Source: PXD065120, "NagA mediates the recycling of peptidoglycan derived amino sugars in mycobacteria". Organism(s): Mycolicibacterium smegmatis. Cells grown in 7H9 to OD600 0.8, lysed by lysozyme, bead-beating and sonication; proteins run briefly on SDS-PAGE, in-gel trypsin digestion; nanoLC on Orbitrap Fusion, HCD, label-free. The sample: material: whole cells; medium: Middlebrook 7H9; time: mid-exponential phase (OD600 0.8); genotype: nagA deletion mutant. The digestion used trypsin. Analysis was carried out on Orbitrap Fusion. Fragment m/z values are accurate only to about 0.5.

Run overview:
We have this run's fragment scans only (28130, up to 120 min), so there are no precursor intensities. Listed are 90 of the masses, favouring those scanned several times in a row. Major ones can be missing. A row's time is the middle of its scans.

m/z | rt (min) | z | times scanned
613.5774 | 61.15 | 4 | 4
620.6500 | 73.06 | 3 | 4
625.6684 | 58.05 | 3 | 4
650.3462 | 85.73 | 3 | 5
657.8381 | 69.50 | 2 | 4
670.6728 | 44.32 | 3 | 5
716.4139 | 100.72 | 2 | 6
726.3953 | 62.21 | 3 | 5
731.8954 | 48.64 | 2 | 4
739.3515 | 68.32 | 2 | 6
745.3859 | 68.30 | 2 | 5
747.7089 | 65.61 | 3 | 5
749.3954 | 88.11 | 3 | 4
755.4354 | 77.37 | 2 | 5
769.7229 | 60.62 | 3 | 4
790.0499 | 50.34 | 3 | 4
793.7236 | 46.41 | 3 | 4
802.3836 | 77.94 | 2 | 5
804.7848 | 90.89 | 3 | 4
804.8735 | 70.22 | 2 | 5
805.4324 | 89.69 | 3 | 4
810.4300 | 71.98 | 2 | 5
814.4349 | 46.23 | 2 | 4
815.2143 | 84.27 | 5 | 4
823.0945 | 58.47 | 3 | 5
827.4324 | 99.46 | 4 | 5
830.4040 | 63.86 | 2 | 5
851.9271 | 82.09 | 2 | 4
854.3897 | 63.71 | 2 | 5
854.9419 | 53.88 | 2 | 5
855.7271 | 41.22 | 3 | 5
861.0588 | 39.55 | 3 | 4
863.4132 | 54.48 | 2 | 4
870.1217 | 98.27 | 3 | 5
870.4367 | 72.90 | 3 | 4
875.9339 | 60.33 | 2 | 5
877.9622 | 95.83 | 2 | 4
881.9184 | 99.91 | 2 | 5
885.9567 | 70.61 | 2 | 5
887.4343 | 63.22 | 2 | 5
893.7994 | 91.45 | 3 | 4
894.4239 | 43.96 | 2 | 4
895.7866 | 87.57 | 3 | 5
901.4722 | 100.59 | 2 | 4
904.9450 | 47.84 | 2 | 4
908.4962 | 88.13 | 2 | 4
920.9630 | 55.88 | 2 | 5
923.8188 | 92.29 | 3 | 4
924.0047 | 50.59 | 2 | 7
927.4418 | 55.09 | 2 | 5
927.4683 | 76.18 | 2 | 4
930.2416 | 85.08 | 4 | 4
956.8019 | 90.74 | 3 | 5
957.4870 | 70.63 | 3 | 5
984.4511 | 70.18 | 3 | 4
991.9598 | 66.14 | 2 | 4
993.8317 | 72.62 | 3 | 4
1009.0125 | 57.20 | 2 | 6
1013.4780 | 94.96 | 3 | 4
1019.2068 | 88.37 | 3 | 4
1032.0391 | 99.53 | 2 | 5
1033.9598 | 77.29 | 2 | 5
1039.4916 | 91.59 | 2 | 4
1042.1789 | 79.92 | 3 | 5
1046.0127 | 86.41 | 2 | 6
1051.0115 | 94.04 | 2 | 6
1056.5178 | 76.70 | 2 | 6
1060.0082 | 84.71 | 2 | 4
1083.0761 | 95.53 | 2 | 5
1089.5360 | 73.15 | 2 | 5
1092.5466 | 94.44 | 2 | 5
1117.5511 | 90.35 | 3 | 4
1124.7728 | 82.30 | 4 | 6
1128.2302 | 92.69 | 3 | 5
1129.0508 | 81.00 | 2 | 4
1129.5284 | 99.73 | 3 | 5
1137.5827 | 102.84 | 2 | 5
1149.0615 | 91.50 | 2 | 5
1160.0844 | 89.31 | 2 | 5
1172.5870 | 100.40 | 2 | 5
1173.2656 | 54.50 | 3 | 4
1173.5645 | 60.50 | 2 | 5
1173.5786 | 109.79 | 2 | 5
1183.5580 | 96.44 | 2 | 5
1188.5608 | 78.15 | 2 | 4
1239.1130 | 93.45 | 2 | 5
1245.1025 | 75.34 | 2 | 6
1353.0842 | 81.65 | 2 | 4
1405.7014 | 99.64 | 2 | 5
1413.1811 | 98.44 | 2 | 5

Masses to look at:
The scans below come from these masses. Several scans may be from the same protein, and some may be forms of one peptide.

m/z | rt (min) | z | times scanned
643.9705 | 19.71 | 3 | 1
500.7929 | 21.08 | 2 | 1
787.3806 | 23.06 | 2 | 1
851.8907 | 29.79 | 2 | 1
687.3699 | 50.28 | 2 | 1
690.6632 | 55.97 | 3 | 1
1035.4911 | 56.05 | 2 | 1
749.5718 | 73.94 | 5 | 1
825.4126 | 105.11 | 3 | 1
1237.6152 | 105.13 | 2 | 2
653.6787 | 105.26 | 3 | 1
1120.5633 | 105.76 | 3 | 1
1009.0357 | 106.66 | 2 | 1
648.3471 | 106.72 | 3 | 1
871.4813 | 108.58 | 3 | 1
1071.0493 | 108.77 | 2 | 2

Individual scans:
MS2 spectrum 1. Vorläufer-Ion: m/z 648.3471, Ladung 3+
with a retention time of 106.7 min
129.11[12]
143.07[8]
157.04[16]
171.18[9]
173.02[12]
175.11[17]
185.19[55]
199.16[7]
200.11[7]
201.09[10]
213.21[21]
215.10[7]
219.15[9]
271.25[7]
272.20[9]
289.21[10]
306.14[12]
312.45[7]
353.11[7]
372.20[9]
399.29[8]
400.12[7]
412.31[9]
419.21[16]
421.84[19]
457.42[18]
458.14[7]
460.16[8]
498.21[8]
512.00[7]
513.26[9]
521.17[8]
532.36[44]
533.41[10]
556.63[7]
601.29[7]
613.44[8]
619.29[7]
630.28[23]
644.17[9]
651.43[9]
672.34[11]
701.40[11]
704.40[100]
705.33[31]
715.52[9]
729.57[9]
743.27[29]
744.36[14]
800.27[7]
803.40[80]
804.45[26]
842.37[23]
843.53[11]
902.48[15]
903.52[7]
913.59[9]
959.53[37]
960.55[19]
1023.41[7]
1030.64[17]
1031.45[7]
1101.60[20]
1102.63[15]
Peak annotations: {"y1 +R": 175.11, "y2 +M": 306.14, "y3 +L": 419.21, "y4 +L": 532.36, "y6 +GD": 704.40, "y7 +V": 803.40, "y8 +V": 902.48, "y9 +G": 959.53, "y10 +A": 1030.64, "y11 +A": 1101.60, "b2 +IV": 213.21, "b6": 601.29, "b7 +A": 672.34, "b8 +A": 743.27, "b8²⁺": 372.20, "b9 +V": 842.37, "b9²⁺": 421.84, "b10 +A": 913.59, "b10²⁺": 457.42, "b12²⁺ +AG": 521.17, "y1-H2O": 157.04, "y2-NH3": 289.21, "y5-NH3": 630.28, "b12-H2O": 1023.41, "a2": 185.19, "y4 13C": 533.41, "y6 13C": 705.33, "b8 13C": 744.36, "y7 13C": 804.45, "b9 13C": 843.53, "y8 13C": 903.52, "y9 13C": 960.55, "y10 13C": 1031.45, "y11 13C": 1102.63}
Best hit: IVDDTGAAVAAGVVGDLLMR (prob. 0.99)
From: Long-chain-fatty-acid--CoA ligase FadD13 (MSMEG_4112, A0QZQ6)

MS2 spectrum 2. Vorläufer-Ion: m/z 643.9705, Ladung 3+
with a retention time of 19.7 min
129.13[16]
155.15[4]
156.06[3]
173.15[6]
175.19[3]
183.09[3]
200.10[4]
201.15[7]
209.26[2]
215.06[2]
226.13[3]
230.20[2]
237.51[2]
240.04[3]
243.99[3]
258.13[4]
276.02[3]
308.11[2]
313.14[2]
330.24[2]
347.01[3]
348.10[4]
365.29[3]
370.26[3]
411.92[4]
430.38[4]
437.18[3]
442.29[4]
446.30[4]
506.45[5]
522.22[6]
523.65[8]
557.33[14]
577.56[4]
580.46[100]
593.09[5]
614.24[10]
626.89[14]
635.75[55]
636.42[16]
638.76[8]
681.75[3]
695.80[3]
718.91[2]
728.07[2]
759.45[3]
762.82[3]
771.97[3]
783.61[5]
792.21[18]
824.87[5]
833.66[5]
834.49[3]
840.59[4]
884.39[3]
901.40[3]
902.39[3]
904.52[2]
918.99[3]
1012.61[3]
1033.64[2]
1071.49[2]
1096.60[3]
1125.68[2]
Peak annotations: {"y2 +EK": 276.02, "y4 +GI": 446.30, "y9": 1012.61, "y14²⁺": 792.21, "b2 +EA": 201.15, "b3 +M[Oxidation]": 348.10, "y1-H2O": 129.13, "y2-H2O": 258.13, "b2-H2O": 183.09, "a2": 173.15}
Best hit: EAM[Oxidation]TSRPEGKDEHGIEK (prob. 0.80)
From: cytochrome-c oxidase (ctaC, I7GD63), if the peptide is right

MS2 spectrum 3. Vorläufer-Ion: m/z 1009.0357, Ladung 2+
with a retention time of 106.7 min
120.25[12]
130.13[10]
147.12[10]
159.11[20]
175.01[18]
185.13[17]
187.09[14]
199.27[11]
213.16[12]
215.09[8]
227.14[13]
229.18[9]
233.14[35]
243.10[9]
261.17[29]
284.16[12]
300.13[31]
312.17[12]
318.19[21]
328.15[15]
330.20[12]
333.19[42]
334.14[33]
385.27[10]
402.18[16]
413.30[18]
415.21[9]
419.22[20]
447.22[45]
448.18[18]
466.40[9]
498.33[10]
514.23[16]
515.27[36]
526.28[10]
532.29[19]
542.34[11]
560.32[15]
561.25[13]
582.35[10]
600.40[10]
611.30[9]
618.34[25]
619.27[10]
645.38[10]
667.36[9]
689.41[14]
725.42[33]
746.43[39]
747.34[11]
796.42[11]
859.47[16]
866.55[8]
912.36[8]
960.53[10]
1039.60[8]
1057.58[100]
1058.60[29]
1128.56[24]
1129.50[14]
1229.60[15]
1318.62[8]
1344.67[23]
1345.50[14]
Peak annotations: {"y1 +K": 147.12, "y2 +W": 333.19, "y3 +D": 448.18, "y5 +GL": 618.34, "y6 +A": 689.41, "y7 +G": 746.43, "y8 +L": 859.47, "y10 +PT": 1057.58, "y11 +A": 1128.56, "y12 +T": 1229.60, "y13 +D": 1344.67, "b2 +LF": 261.17, "b3 +G": 318.19, "b4 +E": 447.22, "b5 +L": 560.32, "y1-NH3": 130.13, "b2-H2O": 243.10, "b3-H2O": 300.13, "b5-H2O": 542.34, "a2": 233.14, "a4": 419.22, "a5": 532.29, "a6": 645.38, "y9 or b9": 960.53, "y10-H2O or b10-H2O": 1039.60, "Imm-W": 159.11, "y5 13C": 619.27, "y7 13C": 747.34, "y10 13C": 1058.60, "y11 13C": 1129.50, "y13 13C": 1345.50}
Best hit: LFGELLDTAPTLGAGLDWK (prob. 0.99)
From: Ribonuclease 3 (rnc, A0QV20)

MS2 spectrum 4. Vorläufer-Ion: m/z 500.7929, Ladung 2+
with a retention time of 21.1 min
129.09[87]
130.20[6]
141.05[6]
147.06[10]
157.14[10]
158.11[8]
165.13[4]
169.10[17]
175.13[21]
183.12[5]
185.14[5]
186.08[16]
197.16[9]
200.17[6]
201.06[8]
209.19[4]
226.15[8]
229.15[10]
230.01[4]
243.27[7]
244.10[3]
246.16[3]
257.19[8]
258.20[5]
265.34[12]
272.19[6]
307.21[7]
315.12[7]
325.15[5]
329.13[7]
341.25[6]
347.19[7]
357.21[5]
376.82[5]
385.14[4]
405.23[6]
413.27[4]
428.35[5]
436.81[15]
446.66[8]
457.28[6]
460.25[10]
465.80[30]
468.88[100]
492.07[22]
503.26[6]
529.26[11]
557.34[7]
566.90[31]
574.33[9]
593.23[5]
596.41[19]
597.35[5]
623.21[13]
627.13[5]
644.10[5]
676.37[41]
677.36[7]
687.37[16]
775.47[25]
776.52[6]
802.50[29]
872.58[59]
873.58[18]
Peak annotations: {"y1 +R": 175.13, "y3 +AT": 347.19, "y4 +I": 460.25, "y6 +SE": 676.37, "y7 +V": 775.47, "y8 +P": 872.58, "y8²⁺": 436.81, "b2 +KP": 226.15, "b3 +V": 325.15, "y1-H2O": 157.14, "y3-H2O": 329.13, "b2-NH3": 209.19, "b3-H2O": 307.21, "precursor-H2O²⁺": 492.07, "y6 13C": 677.36, "y7 13C": 776.52, "y8 13C": 873.58}
Best hit: KPVSEIATR (prob. 0.99)
From: Nitroreductase (MSMEI_5022, I7GDL6)

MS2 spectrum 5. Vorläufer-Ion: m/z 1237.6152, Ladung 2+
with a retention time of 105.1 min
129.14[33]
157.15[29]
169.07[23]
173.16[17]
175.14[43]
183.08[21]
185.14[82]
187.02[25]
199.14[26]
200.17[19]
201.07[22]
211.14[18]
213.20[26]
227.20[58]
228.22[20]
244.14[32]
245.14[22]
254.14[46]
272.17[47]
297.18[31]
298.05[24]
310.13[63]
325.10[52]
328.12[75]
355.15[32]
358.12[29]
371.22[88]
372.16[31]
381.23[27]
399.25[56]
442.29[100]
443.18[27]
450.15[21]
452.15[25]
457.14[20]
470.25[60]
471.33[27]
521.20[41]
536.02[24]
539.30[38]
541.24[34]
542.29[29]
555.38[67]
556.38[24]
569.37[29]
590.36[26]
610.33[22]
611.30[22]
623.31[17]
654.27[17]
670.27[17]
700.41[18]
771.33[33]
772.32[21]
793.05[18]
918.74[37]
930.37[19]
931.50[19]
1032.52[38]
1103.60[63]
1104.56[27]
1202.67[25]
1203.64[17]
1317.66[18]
Peak annotations: {"y1 +R": 175.14, "y3 +PV": 371.22, "y4 +A": 442.29, "y5 +I": 555.38, "y7 +TD": 771.33, "y9 +NF": 1032.52, "y10 +A": 1103.60, "y11 +V": 1202.67, "y12 +D": 1317.66, "b2 +AL": 185.14, "b3 +S": 272.17, "b6 +APE": 569.37, "b3-H2O": 254.14, "b4-H2O": 325.10, "a3": 244.14, "a2 or y1-H2O": 157.15, "b7 or y6": 670.27, "y3 13C": 372.16, "y4 13C": 443.18, "y5 13C": 556.38, "y7 13C": 772.32, "y10 13C": 1104.56, "y11 13C": 1203.64}
Best hit: ALSAPETAAVMDDVANFTDIAPVR (prob. 0.99)
From: Ethyl tert-butyl ether degradation EthD (MSMEG_2953, A0QWI4)

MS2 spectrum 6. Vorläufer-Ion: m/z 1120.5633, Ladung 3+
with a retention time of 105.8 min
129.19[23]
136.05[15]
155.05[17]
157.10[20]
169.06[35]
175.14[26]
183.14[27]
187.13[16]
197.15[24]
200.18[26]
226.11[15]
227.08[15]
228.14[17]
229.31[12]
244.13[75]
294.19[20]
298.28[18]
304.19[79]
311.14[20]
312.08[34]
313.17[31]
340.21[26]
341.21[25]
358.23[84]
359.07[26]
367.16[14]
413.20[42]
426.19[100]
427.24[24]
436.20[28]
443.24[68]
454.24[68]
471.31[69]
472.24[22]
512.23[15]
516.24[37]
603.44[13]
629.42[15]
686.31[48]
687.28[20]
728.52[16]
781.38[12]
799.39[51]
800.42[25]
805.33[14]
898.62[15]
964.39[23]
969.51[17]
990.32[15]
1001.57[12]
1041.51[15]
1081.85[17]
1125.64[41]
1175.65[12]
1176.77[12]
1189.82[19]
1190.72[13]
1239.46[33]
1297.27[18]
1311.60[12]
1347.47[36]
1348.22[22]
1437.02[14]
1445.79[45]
Peak annotations: {"y1 +R": 175.14, "y2 +E": 304.19, "y4 +PD": 516.24, "y5 +L": 629.42, "y6 +G": 686.31, "y7 +I": 799.39, "y8 +V": 898.62, "y9 +A": 969.51, "y20²⁺": 1081.85, "y22²⁺ +ES": 1189.82, "y23²⁺ +V": 1239.46, "y25²⁺ +TD": 1347.47, "y28³⁺ +IPV": 1001.57, "b3 +GGE": 244.13, "b4 +N": 358.23, "b5 +I": 471.31, "y1-H2O": 157.10, "b3-H2O": 226.11, "b4-H2O": 340.21, "b5-NH3": 454.24, "a5": 443.24, "b4 13C": 359.07, "b5 13C": 472.24, "y6 13C": 687.28, "y7 13C": 800.42}
Best hit: GGENIPVTDVESAIFDHPDVLNAAVIGLPDER (prob. 0.90)
From: Long-chain-fatty-acid--CoA ligase FadD13 (MSMEG_4112, A0QZQ6)

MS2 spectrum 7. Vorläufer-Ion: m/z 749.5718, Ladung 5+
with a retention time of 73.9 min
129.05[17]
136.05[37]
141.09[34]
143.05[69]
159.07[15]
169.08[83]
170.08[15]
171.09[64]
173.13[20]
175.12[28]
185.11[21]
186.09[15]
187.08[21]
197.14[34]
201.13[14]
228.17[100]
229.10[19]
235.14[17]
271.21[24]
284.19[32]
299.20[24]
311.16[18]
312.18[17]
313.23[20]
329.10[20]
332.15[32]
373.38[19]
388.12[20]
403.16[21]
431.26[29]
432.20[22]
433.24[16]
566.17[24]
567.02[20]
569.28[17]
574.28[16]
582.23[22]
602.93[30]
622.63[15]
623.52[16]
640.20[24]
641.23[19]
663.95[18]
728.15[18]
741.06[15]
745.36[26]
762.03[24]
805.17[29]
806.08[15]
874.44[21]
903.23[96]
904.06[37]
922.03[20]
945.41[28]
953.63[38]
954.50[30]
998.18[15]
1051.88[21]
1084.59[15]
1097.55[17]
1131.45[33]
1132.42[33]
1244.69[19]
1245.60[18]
Peak annotations: {"y1 +R": 175.12, "y4 +GVG": 388.12, "y6 +GH": 582.23, "y7 +Y": 745.36, "y7²⁺": 373.38, "y8 +E": 874.44, "y9 +A": 945.41, "y11 +GE": 1131.45, "y12 +I": 1244.69, "y21³⁺": 741.06, "b2 +GL": 171.09, "b3 +G": 228.17, "b4 +A": 299.20, "y3-H2O": 313.23, "a2": 143.05, "a4": 271.21, "Imm-Y": 136.05, "y12 13C": 1245.60}
Best hit: GLGAPAYVVTSTGPDHDKEFSATVVIGEAEYGHGVGR (prob. 0.90)
From: Ribonuclease 3 (rnc, A0QV20)

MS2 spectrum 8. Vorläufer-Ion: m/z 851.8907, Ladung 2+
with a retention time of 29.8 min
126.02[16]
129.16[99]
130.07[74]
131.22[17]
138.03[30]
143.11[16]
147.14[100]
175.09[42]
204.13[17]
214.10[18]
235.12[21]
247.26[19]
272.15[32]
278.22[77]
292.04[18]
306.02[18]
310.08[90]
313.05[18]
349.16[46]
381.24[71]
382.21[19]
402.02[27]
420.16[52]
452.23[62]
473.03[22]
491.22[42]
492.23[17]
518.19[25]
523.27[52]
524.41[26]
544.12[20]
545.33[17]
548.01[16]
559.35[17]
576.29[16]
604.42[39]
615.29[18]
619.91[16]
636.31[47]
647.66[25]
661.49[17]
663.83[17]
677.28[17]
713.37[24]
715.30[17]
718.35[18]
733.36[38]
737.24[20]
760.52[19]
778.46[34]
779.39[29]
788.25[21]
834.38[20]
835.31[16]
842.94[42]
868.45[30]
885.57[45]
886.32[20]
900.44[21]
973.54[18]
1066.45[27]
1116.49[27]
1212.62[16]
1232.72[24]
Peak annotations: {"y1 +K": 147.14, "y4 +NFD": 523.27, "y5 +L": 636.31, "y7 +TY": 900.44, "b3 +GM[Oxidation]T": 306.02, "y1-H2O": 129.16, "a3": 278.22, "precursor-H2O²⁺": 842.94}
Best hit: GM[Oxidation]TPEDRTYLNFDK (prob. 0.99)
From: cytochrome-c oxidase (ctaC, I7GD63)

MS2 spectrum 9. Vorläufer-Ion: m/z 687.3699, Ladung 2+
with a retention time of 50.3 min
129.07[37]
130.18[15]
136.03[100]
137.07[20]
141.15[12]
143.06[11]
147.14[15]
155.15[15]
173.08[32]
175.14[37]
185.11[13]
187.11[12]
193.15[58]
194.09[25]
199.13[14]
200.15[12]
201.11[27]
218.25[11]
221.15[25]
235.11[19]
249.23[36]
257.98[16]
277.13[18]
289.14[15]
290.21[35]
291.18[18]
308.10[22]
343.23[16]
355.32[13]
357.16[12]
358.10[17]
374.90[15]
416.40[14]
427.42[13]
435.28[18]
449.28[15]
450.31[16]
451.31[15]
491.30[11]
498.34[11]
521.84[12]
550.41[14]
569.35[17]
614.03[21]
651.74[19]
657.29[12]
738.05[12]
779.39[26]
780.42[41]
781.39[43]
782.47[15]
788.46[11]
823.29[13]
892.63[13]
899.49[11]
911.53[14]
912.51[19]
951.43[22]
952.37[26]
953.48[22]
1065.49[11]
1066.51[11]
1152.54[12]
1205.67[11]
Peak annotations: {"y1 +R": 175.14, "y5": 569.35, "y8 +ITQ": 911.53, "y10 +FF": 1205.67, "y3-H2O": 357.16, "y7-NH3": 781.39, "b7-NH3": 788.46, "a2": 141.15, "a4": 435.28, "y7-NH3 13C": 782.47}
Best hit: APFFITQHGLSR (prob. 0.98)
From: 3-ketoacyl-ACP/CoA redutase (MSMEG_2029, A0QU03)

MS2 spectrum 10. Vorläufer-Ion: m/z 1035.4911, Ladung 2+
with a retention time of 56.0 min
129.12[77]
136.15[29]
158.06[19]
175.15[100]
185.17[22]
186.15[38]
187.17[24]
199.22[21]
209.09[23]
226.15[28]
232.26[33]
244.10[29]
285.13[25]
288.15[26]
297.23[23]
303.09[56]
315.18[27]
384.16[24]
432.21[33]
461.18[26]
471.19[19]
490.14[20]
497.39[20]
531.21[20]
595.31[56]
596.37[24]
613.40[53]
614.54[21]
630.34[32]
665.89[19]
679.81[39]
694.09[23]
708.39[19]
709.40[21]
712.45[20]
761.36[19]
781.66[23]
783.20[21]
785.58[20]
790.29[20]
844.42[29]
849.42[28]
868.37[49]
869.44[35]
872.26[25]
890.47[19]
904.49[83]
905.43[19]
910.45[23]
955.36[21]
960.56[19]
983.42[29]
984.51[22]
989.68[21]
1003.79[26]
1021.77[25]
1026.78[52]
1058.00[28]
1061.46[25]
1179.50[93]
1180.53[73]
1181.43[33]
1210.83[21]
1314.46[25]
Peak annotations: {"y1 +R": 175.15, "y5": 613.40, "y6 +V": 712.45, "y7 +H": 849.42, "y8²⁺ +E": 490.14, "y10 +MT": 1210.83, "y14²⁺": 904.49, "b10²⁺": 679.81, "y1-NH3": 158.06, "y8-H2O": 960.56, "precursor-H2O²⁺": 1026.78, "Imm-Y": 136.15, "y5 13C": 614.54}
Best hit: FDRDYYMTEHVPLVER (prob. 0.90)
From: Ethyl tert-butyl ether degradation EthD (MSMEG_2953, A0QWI4)

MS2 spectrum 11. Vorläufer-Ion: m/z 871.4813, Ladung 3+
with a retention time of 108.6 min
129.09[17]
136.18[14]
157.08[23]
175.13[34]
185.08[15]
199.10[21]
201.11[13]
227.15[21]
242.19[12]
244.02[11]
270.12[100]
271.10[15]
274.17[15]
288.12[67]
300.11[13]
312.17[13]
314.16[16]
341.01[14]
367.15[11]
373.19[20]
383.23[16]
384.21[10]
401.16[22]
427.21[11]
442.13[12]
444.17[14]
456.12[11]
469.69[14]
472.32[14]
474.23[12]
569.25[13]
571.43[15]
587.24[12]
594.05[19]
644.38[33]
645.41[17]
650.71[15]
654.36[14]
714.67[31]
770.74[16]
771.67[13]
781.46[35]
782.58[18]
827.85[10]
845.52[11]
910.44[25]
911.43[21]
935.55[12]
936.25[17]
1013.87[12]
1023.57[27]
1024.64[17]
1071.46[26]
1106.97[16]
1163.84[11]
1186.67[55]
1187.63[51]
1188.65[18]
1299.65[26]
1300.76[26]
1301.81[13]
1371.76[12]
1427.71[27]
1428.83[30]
Peak annotations: {"y1 +R": 175.13, "y2 +V": 274.17, "y3 +V": 373.19, "y4 +T": 474.23, "y6 +GL": 644.38, "y7 +H": 781.46, "y8 +E": 910.44, "y9 +L": 1023.57, "y10 +Y": 1186.67, "y11 +I": 1299.65, "y13 +GA": 1427.71, "y15²⁺ +LL": 827.85, "y17²⁺ +ES": 935.55, "y20²⁺ +DGV": 1071.46, "y21²⁺ +A": 1106.97, "b3 +SSI": 288.12, "b4 +L": 401.16, "b5 +A": 472.32, "b6 +D": 587.24, "b3-H2O": 270.12, "b4-H2O": 383.23, "b6-H2O": 569.25, "b2-H2O or y1-H2O": 157.08, "y13²⁺ or y20³⁺": 714.67, "y19²⁺ or b20²⁺": 1013.87, "Imm-Y": 136.18, "y6 13C": 645.41, "y7 13C": 782.58, "y9 13C": 1024.64, "y10 13C": 1187.63, "y11 13C": 1300.76, "y13 13C": 1428.83}
Best hit: SSILADGVESLLGAIYLEHGLTVVR (prob. 0.99)
From: Ribonuclease 3 (rnc, A0QV20)

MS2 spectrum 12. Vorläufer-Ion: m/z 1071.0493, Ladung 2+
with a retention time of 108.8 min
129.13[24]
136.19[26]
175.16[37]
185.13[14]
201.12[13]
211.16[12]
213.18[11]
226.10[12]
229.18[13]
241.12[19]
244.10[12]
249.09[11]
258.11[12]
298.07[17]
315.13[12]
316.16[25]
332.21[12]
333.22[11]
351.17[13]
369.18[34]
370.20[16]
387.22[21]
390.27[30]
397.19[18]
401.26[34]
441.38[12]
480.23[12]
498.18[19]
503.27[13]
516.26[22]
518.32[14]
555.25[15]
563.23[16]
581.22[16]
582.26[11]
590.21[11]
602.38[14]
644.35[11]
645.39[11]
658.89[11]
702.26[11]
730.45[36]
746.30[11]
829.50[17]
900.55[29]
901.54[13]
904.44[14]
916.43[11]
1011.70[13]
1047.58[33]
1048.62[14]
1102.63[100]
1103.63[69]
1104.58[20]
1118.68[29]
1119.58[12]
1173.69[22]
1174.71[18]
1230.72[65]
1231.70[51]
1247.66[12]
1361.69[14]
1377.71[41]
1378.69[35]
Peak annotations: {"y1 +R": 175.16, "y3 +II": 401.26, "y5 +QD": 644.35, "y9": 1102.63, "y10 +A": 1173.69, "y11 +G": 1230.72, "y12 +F": 1377.71, "b3 +EEG": 316.16, "b2-H2O": 241.12, "b3-H2O": 298.07, "b4-H2O": 397.19, "b5-H2O": 498.18, "b7-H2O": 746.30, "a4": 387.22, "b5 or y4": 516.26, "y9 13C": 1103.63, "y10 13C": 1174.71, "y11 13C": 1231.70, "y12 13C": 1378.69}
Best hit: EEGVTTFFGAPTFLQDIIR (prob. 0.99)
From: Long-chain-fatty-acid--CoA ligase FadD13 (MSMEG_4112, A0QZQ6)

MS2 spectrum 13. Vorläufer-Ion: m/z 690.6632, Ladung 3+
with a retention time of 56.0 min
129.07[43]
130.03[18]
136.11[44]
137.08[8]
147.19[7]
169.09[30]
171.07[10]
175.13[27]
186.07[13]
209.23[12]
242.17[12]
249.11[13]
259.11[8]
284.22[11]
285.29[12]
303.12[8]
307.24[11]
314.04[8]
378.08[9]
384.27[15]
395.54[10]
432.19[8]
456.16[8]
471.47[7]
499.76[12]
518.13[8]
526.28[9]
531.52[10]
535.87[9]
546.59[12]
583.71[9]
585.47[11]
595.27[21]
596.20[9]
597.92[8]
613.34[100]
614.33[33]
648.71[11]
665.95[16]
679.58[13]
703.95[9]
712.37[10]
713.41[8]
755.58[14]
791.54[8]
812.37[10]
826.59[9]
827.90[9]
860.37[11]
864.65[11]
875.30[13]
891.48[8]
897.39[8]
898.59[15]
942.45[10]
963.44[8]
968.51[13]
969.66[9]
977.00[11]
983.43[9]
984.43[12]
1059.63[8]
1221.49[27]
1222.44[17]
The same neutral mass as scan 10, at another charge and at about the same time. The peaks in common include scan 10's y1, y5 and y6.
Peak annotations: {"y1 +R": 175.13, "y5": 613.34, "y5²⁺": 307.24, "y6 +V": 712.37, "y13²⁺": 826.59, "b6": 860.37, "b8²⁺ +MT": 546.59, "b9 +E": 1221.49, "y5-H2O": 595.27, "a7": 963.44, "Imm-Y": 136.11, "y5-H2O 13C": 596.20, "y5 13C": 614.33, "b9 13C": 1222.44}
Best hit: FDRDYYMTEHVPLVER (prob. 0.99)
From: Ethyl tert-butyl ether degradation EthD (MSMEG_2953, A0QWI4)

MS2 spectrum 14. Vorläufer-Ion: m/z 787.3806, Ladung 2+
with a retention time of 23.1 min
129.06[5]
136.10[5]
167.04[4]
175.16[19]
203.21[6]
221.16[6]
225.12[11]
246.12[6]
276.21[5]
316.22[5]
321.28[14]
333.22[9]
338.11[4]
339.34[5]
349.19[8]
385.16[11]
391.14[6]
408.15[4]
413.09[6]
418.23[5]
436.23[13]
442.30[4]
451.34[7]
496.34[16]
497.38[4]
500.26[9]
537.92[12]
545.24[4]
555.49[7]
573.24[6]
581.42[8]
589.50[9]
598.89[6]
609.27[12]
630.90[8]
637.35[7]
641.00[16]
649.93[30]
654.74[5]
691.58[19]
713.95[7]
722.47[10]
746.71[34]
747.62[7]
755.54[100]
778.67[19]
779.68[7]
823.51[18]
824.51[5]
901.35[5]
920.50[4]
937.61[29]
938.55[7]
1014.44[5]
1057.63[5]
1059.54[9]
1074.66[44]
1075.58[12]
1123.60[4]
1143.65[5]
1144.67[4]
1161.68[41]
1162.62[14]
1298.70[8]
Peak annotations: {"y1 +R": 175.16, "y2 +A": 246.12, "y3 +S": 333.22, "y4 +Y": 496.34, "y6 +LI": 722.47, "y7 +T": 823.51, "y8 +N": 937.61, "y9 +H": 1074.66, "y9²⁺": 537.92, "y10 +S": 1161.68, "y10²⁺": 581.42, "y11 +H": 1298.70, "y11²⁺": 649.93, "b2 +GA": 129.06, "b3 +M[Oxidation]": 276.21, "b4 +H": 413.09, "b5 +S": 500.26, "b6 +H": 637.35, "y3-NH3": 316.22, "y8-NH3": 920.50, "y9-NH3": 1057.63, "y10-H2O": 1143.65, "y11-H2O²⁺": 641.00, "a4": 385.16, "a6 or y5": 609.27, "precursor-H2O²⁺": 778.67, "Imm-Y": 136.10, "y4 13C": 497.38, "y7 13C": 824.51, "y8 13C": 938.55, "y9 13C": 1075.58, "y10 13C": 1162.62}
Best hit: GAM[Oxidation]HSHNTLIYSAR (prob. 0.99)
From: Long-chain-fatty-acid--CoA ligase FadD13 (MSMEG_4112, A0QZQ6)

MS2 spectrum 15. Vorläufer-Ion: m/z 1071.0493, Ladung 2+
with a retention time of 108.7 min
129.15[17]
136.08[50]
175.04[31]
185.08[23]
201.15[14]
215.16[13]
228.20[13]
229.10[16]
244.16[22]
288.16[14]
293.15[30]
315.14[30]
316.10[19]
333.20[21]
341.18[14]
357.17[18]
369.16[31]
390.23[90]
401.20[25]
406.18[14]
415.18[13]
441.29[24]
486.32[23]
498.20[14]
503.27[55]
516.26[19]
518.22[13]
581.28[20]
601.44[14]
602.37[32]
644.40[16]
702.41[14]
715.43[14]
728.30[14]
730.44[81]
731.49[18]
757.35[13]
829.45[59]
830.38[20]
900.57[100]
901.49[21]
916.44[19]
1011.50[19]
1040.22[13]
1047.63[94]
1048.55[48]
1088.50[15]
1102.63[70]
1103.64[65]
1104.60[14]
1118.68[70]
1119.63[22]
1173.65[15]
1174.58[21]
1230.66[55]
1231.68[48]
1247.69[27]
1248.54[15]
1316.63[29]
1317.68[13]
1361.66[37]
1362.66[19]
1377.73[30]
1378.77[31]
The same precursor as scan 12 and at about the same time. The peaks in common include scan 12's b3, y1, y3, y5, y9, y10, y11 and y12.
Peak annotations: {"y1 +R": 175.04, "y2 +I": 288.16, "y3 +I": 401.20, "y5 +QD": 644.40, "y6 +L": 757.35, "y9 +PTF": 1102.63, "y10 +A": 1173.65, "y11 +G": 1230.66, "y12 +F": 1377.73, "b3 +EEG": 316.10, "b4 +V": 415.18, "b5-H2O": 498.20, "a10": 1011.50, "b5 or y4": 516.26, "y11 13C": 1231.68, "y12 13C": 1378.77}
Best hit: EEGVTTFFGAPTFLQDIIR (prob. 0.99)
From: Long-chain-fatty-acid--CoA ligase FadD13 (MSMEG_4112, A0QZQ6)

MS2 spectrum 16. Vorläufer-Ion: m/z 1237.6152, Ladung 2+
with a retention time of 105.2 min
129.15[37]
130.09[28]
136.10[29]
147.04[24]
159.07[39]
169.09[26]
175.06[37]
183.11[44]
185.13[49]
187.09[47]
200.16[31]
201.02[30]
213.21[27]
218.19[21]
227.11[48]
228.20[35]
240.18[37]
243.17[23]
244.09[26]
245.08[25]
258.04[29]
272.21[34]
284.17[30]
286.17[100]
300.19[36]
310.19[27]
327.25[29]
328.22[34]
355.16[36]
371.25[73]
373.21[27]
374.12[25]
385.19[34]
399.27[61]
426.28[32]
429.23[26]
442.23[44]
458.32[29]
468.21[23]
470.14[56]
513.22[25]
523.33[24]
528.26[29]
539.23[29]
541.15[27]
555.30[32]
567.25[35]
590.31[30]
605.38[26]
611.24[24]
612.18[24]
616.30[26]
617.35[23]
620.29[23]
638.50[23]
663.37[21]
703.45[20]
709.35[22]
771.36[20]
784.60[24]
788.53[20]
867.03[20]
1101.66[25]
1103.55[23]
Same precursor as scan 5 and at about the same time. The peaks in common include that scan's b2, b3, y1, y3, y4, y5, y7 and y10.
Peak annotations: {"y1 +R": 175.06, "y3 +PV": 371.25, "y4 +A": 442.23, "y5 +I": 555.30, "y7 +TD": 771.36, "y10 +ANF": 1103.55, "b2 +AL": 185.13, "b3 +S": 272.21, "a3": 244.09}
Best hit: ALSAPETAAVMDDVANFTDIAPVR (prob. 0.90)
From: Ethyl tert-butyl ether degradation EthD (MSMEG_2953, A0QWI4)

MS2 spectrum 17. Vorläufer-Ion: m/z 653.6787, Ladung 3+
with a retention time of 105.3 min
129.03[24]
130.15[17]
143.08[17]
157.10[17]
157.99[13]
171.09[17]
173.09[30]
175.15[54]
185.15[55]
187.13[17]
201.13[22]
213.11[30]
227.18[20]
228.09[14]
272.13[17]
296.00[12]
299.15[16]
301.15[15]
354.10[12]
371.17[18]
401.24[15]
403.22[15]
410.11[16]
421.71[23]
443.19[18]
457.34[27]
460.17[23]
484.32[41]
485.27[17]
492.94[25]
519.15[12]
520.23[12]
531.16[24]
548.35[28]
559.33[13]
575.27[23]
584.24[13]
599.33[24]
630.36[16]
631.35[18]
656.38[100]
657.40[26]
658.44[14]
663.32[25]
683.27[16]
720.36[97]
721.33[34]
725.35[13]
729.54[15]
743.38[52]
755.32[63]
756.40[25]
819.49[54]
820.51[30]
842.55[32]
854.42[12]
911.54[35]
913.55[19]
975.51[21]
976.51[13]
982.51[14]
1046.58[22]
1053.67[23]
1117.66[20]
Relative to scan 1, the neutral mass is about 15.99 Da heavier. Shared peaks include that scan's b2, b8, b9, b10, b10²⁺ and y1. Moved by the same mass: that scan's y4 to 548.35, y6 to 720.36, y7 to 819.49, y9 to 975.51, y10 to 1046.58.
Peak annotations: {"y1 +R": 175.15, "y4 +LLM[Oxidation]": 548.35, "y5 +D": 663.32, "y6 +G": 720.36, "y7 +V": 819.49, "y9 +GV": 975.51, "y10 +A": 1046.58, "y11 +A": 1117.66, "y11²⁺": 559.33, "b2 +IV": 213.11, "b4 +DD": 443.19, "b8": 743.38, "b9 +V": 842.55, "b10 +A": 913.55, "b10²⁺": 457.34, "b11²⁺ +A": 492.94, "y1-H2O": 157.10, "b8-H2O": 725.35, "a2": 185.15, "y6 13C": 721.33, "y7 13C": 820.51, "y9 13C": 976.51}
Best hit: IVDDTGAAVAAGVVGDLLM[Oxidation]R (prob. 0.99)
From: Long-chain-fatty-acid--CoA ligase FadD13 (MSMEG_4112, A0QZQ6)

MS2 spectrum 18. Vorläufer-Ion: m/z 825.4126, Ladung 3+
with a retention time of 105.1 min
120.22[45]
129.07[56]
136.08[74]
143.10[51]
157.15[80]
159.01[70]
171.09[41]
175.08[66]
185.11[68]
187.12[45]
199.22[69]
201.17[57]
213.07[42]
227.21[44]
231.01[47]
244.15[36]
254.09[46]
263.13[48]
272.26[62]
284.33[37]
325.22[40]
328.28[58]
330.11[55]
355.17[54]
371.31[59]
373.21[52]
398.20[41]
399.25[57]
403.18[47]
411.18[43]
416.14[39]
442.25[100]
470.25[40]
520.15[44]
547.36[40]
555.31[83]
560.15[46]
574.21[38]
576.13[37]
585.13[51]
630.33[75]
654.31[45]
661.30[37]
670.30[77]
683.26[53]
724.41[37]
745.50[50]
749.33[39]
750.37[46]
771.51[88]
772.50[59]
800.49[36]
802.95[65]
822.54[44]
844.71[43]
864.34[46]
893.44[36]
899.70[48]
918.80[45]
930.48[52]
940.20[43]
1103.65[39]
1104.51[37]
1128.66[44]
Same neutral mass as scan 5, at another charge and at about the same time. Shared peaks include scan 5's b2, y1, y3, y4, y5, y7 and y10.
Peak annotations: {"y1 +R": 175.08, "y3 +PV": 371.31, "y4 +A": 442.25, "y5 +I": 555.31, "y7 +TD": 771.51, "y10 +ANF": 1103.65, "b2 +AL": 185.11, "a2": 157.15, "a3": 244.15, "b7 or y6": 670.30}
Best hit: ALSAPETAAVMDDVANFTDIAPVR (prob. 0.90)
From: Ethyl tert-butyl ether degradation EthD (MSMEG_2953, A0QWI4)

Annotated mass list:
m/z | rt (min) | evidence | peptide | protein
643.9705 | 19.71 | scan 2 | EAM[Oxidation]TSRPEGKDEHGIEK (uncertain) | ctaC, if the peptide is right
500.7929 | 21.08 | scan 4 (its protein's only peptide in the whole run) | KPVSEIATR | Nitroreductase (I7GDL6) (rests on one peptide)
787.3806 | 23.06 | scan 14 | GAM[Oxidation]HSHNTLIYSAR | Long-chain-fatty-acid--CoA ligase FadD13 (A0QZQ6)
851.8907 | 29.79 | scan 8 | GM[Oxidation]TPEDRTYLNFDK | ctaC
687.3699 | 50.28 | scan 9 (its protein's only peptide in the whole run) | APFFITQHGLSR | 3-ketoacyl-ACP/CoA redutase (A0QU03) (rests on one peptide)
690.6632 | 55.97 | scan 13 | FDRDYYMTEHVPLVER | Ethyl tert-butyl ether degradation EthD (A0QWI4)
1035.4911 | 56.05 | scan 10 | FDRDYYMTEHVPLVER | Ethyl tert-butyl ether degradation EthD (A0QWI4)
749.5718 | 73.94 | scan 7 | GLGAPAYVVTSTGPDHDKEFSATVVIGEAEYGHGVGR | rnc
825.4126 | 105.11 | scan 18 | ALSAPETAAVMDDVANFTDIAPVR | Ethyl tert-butyl ether degradation EthD (A0QWI4)
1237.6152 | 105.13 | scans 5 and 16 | ALSAPETAAVMDDVANFTDIAPVR | Ethyl tert-butyl ether degradation EthD (A0QWI4)
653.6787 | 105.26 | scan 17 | IVDDTGAAVAAGVVGDLLM[Oxidation]R | Long-chain-fatty-acid--CoA ligase FadD13 (A0QZQ6)
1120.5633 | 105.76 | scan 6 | GGENIPVTDVESAIFDHPDVLNAAVIGLPDER | Long-chain-fatty-acid--CoA ligase FadD13 (A0QZQ6)
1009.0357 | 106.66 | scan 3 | LFGELLDTAPTLGAGLDWK | rnc
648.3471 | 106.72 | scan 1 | IVDDTGAAVAAGVVGDLLMR | Long-chain-fatty-acid--CoA ligase FadD13 (A0QZQ6)
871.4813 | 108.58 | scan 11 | SSILADGVESLLGAIYLEHGLTVVR | rnc
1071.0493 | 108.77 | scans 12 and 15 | EEGVTTFFGAPTFLQDIIR | Long-chain-fatty-acid--CoA ligase FadD13 (A0QZQ6)

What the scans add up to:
- Scans 1, 6, 12, 14, 15 and 17: 4 peptides of Long-chain-fatty-acid--CoA ligase FadD13 (MSMEG_4112, A0QZQ6). These scans cover residues 222-235, 295-313, 388-407 and 459-490 of its 555 residues.
- Scans 3, 7 and 11: 3 peptides of Ribonuclease 3 (rnc, A0QV20). These scans cover residues 115-139, 145-163 and 174-210 of its 230 residues.
- Scans 5, 10, 13, 16 and 18: 2 peptides of Ethyl tert-butyl ether degradation EthD (MSMEG_2953, A0QWI4). These scans cover residues 16-31 and 72-95 of its 106 residues.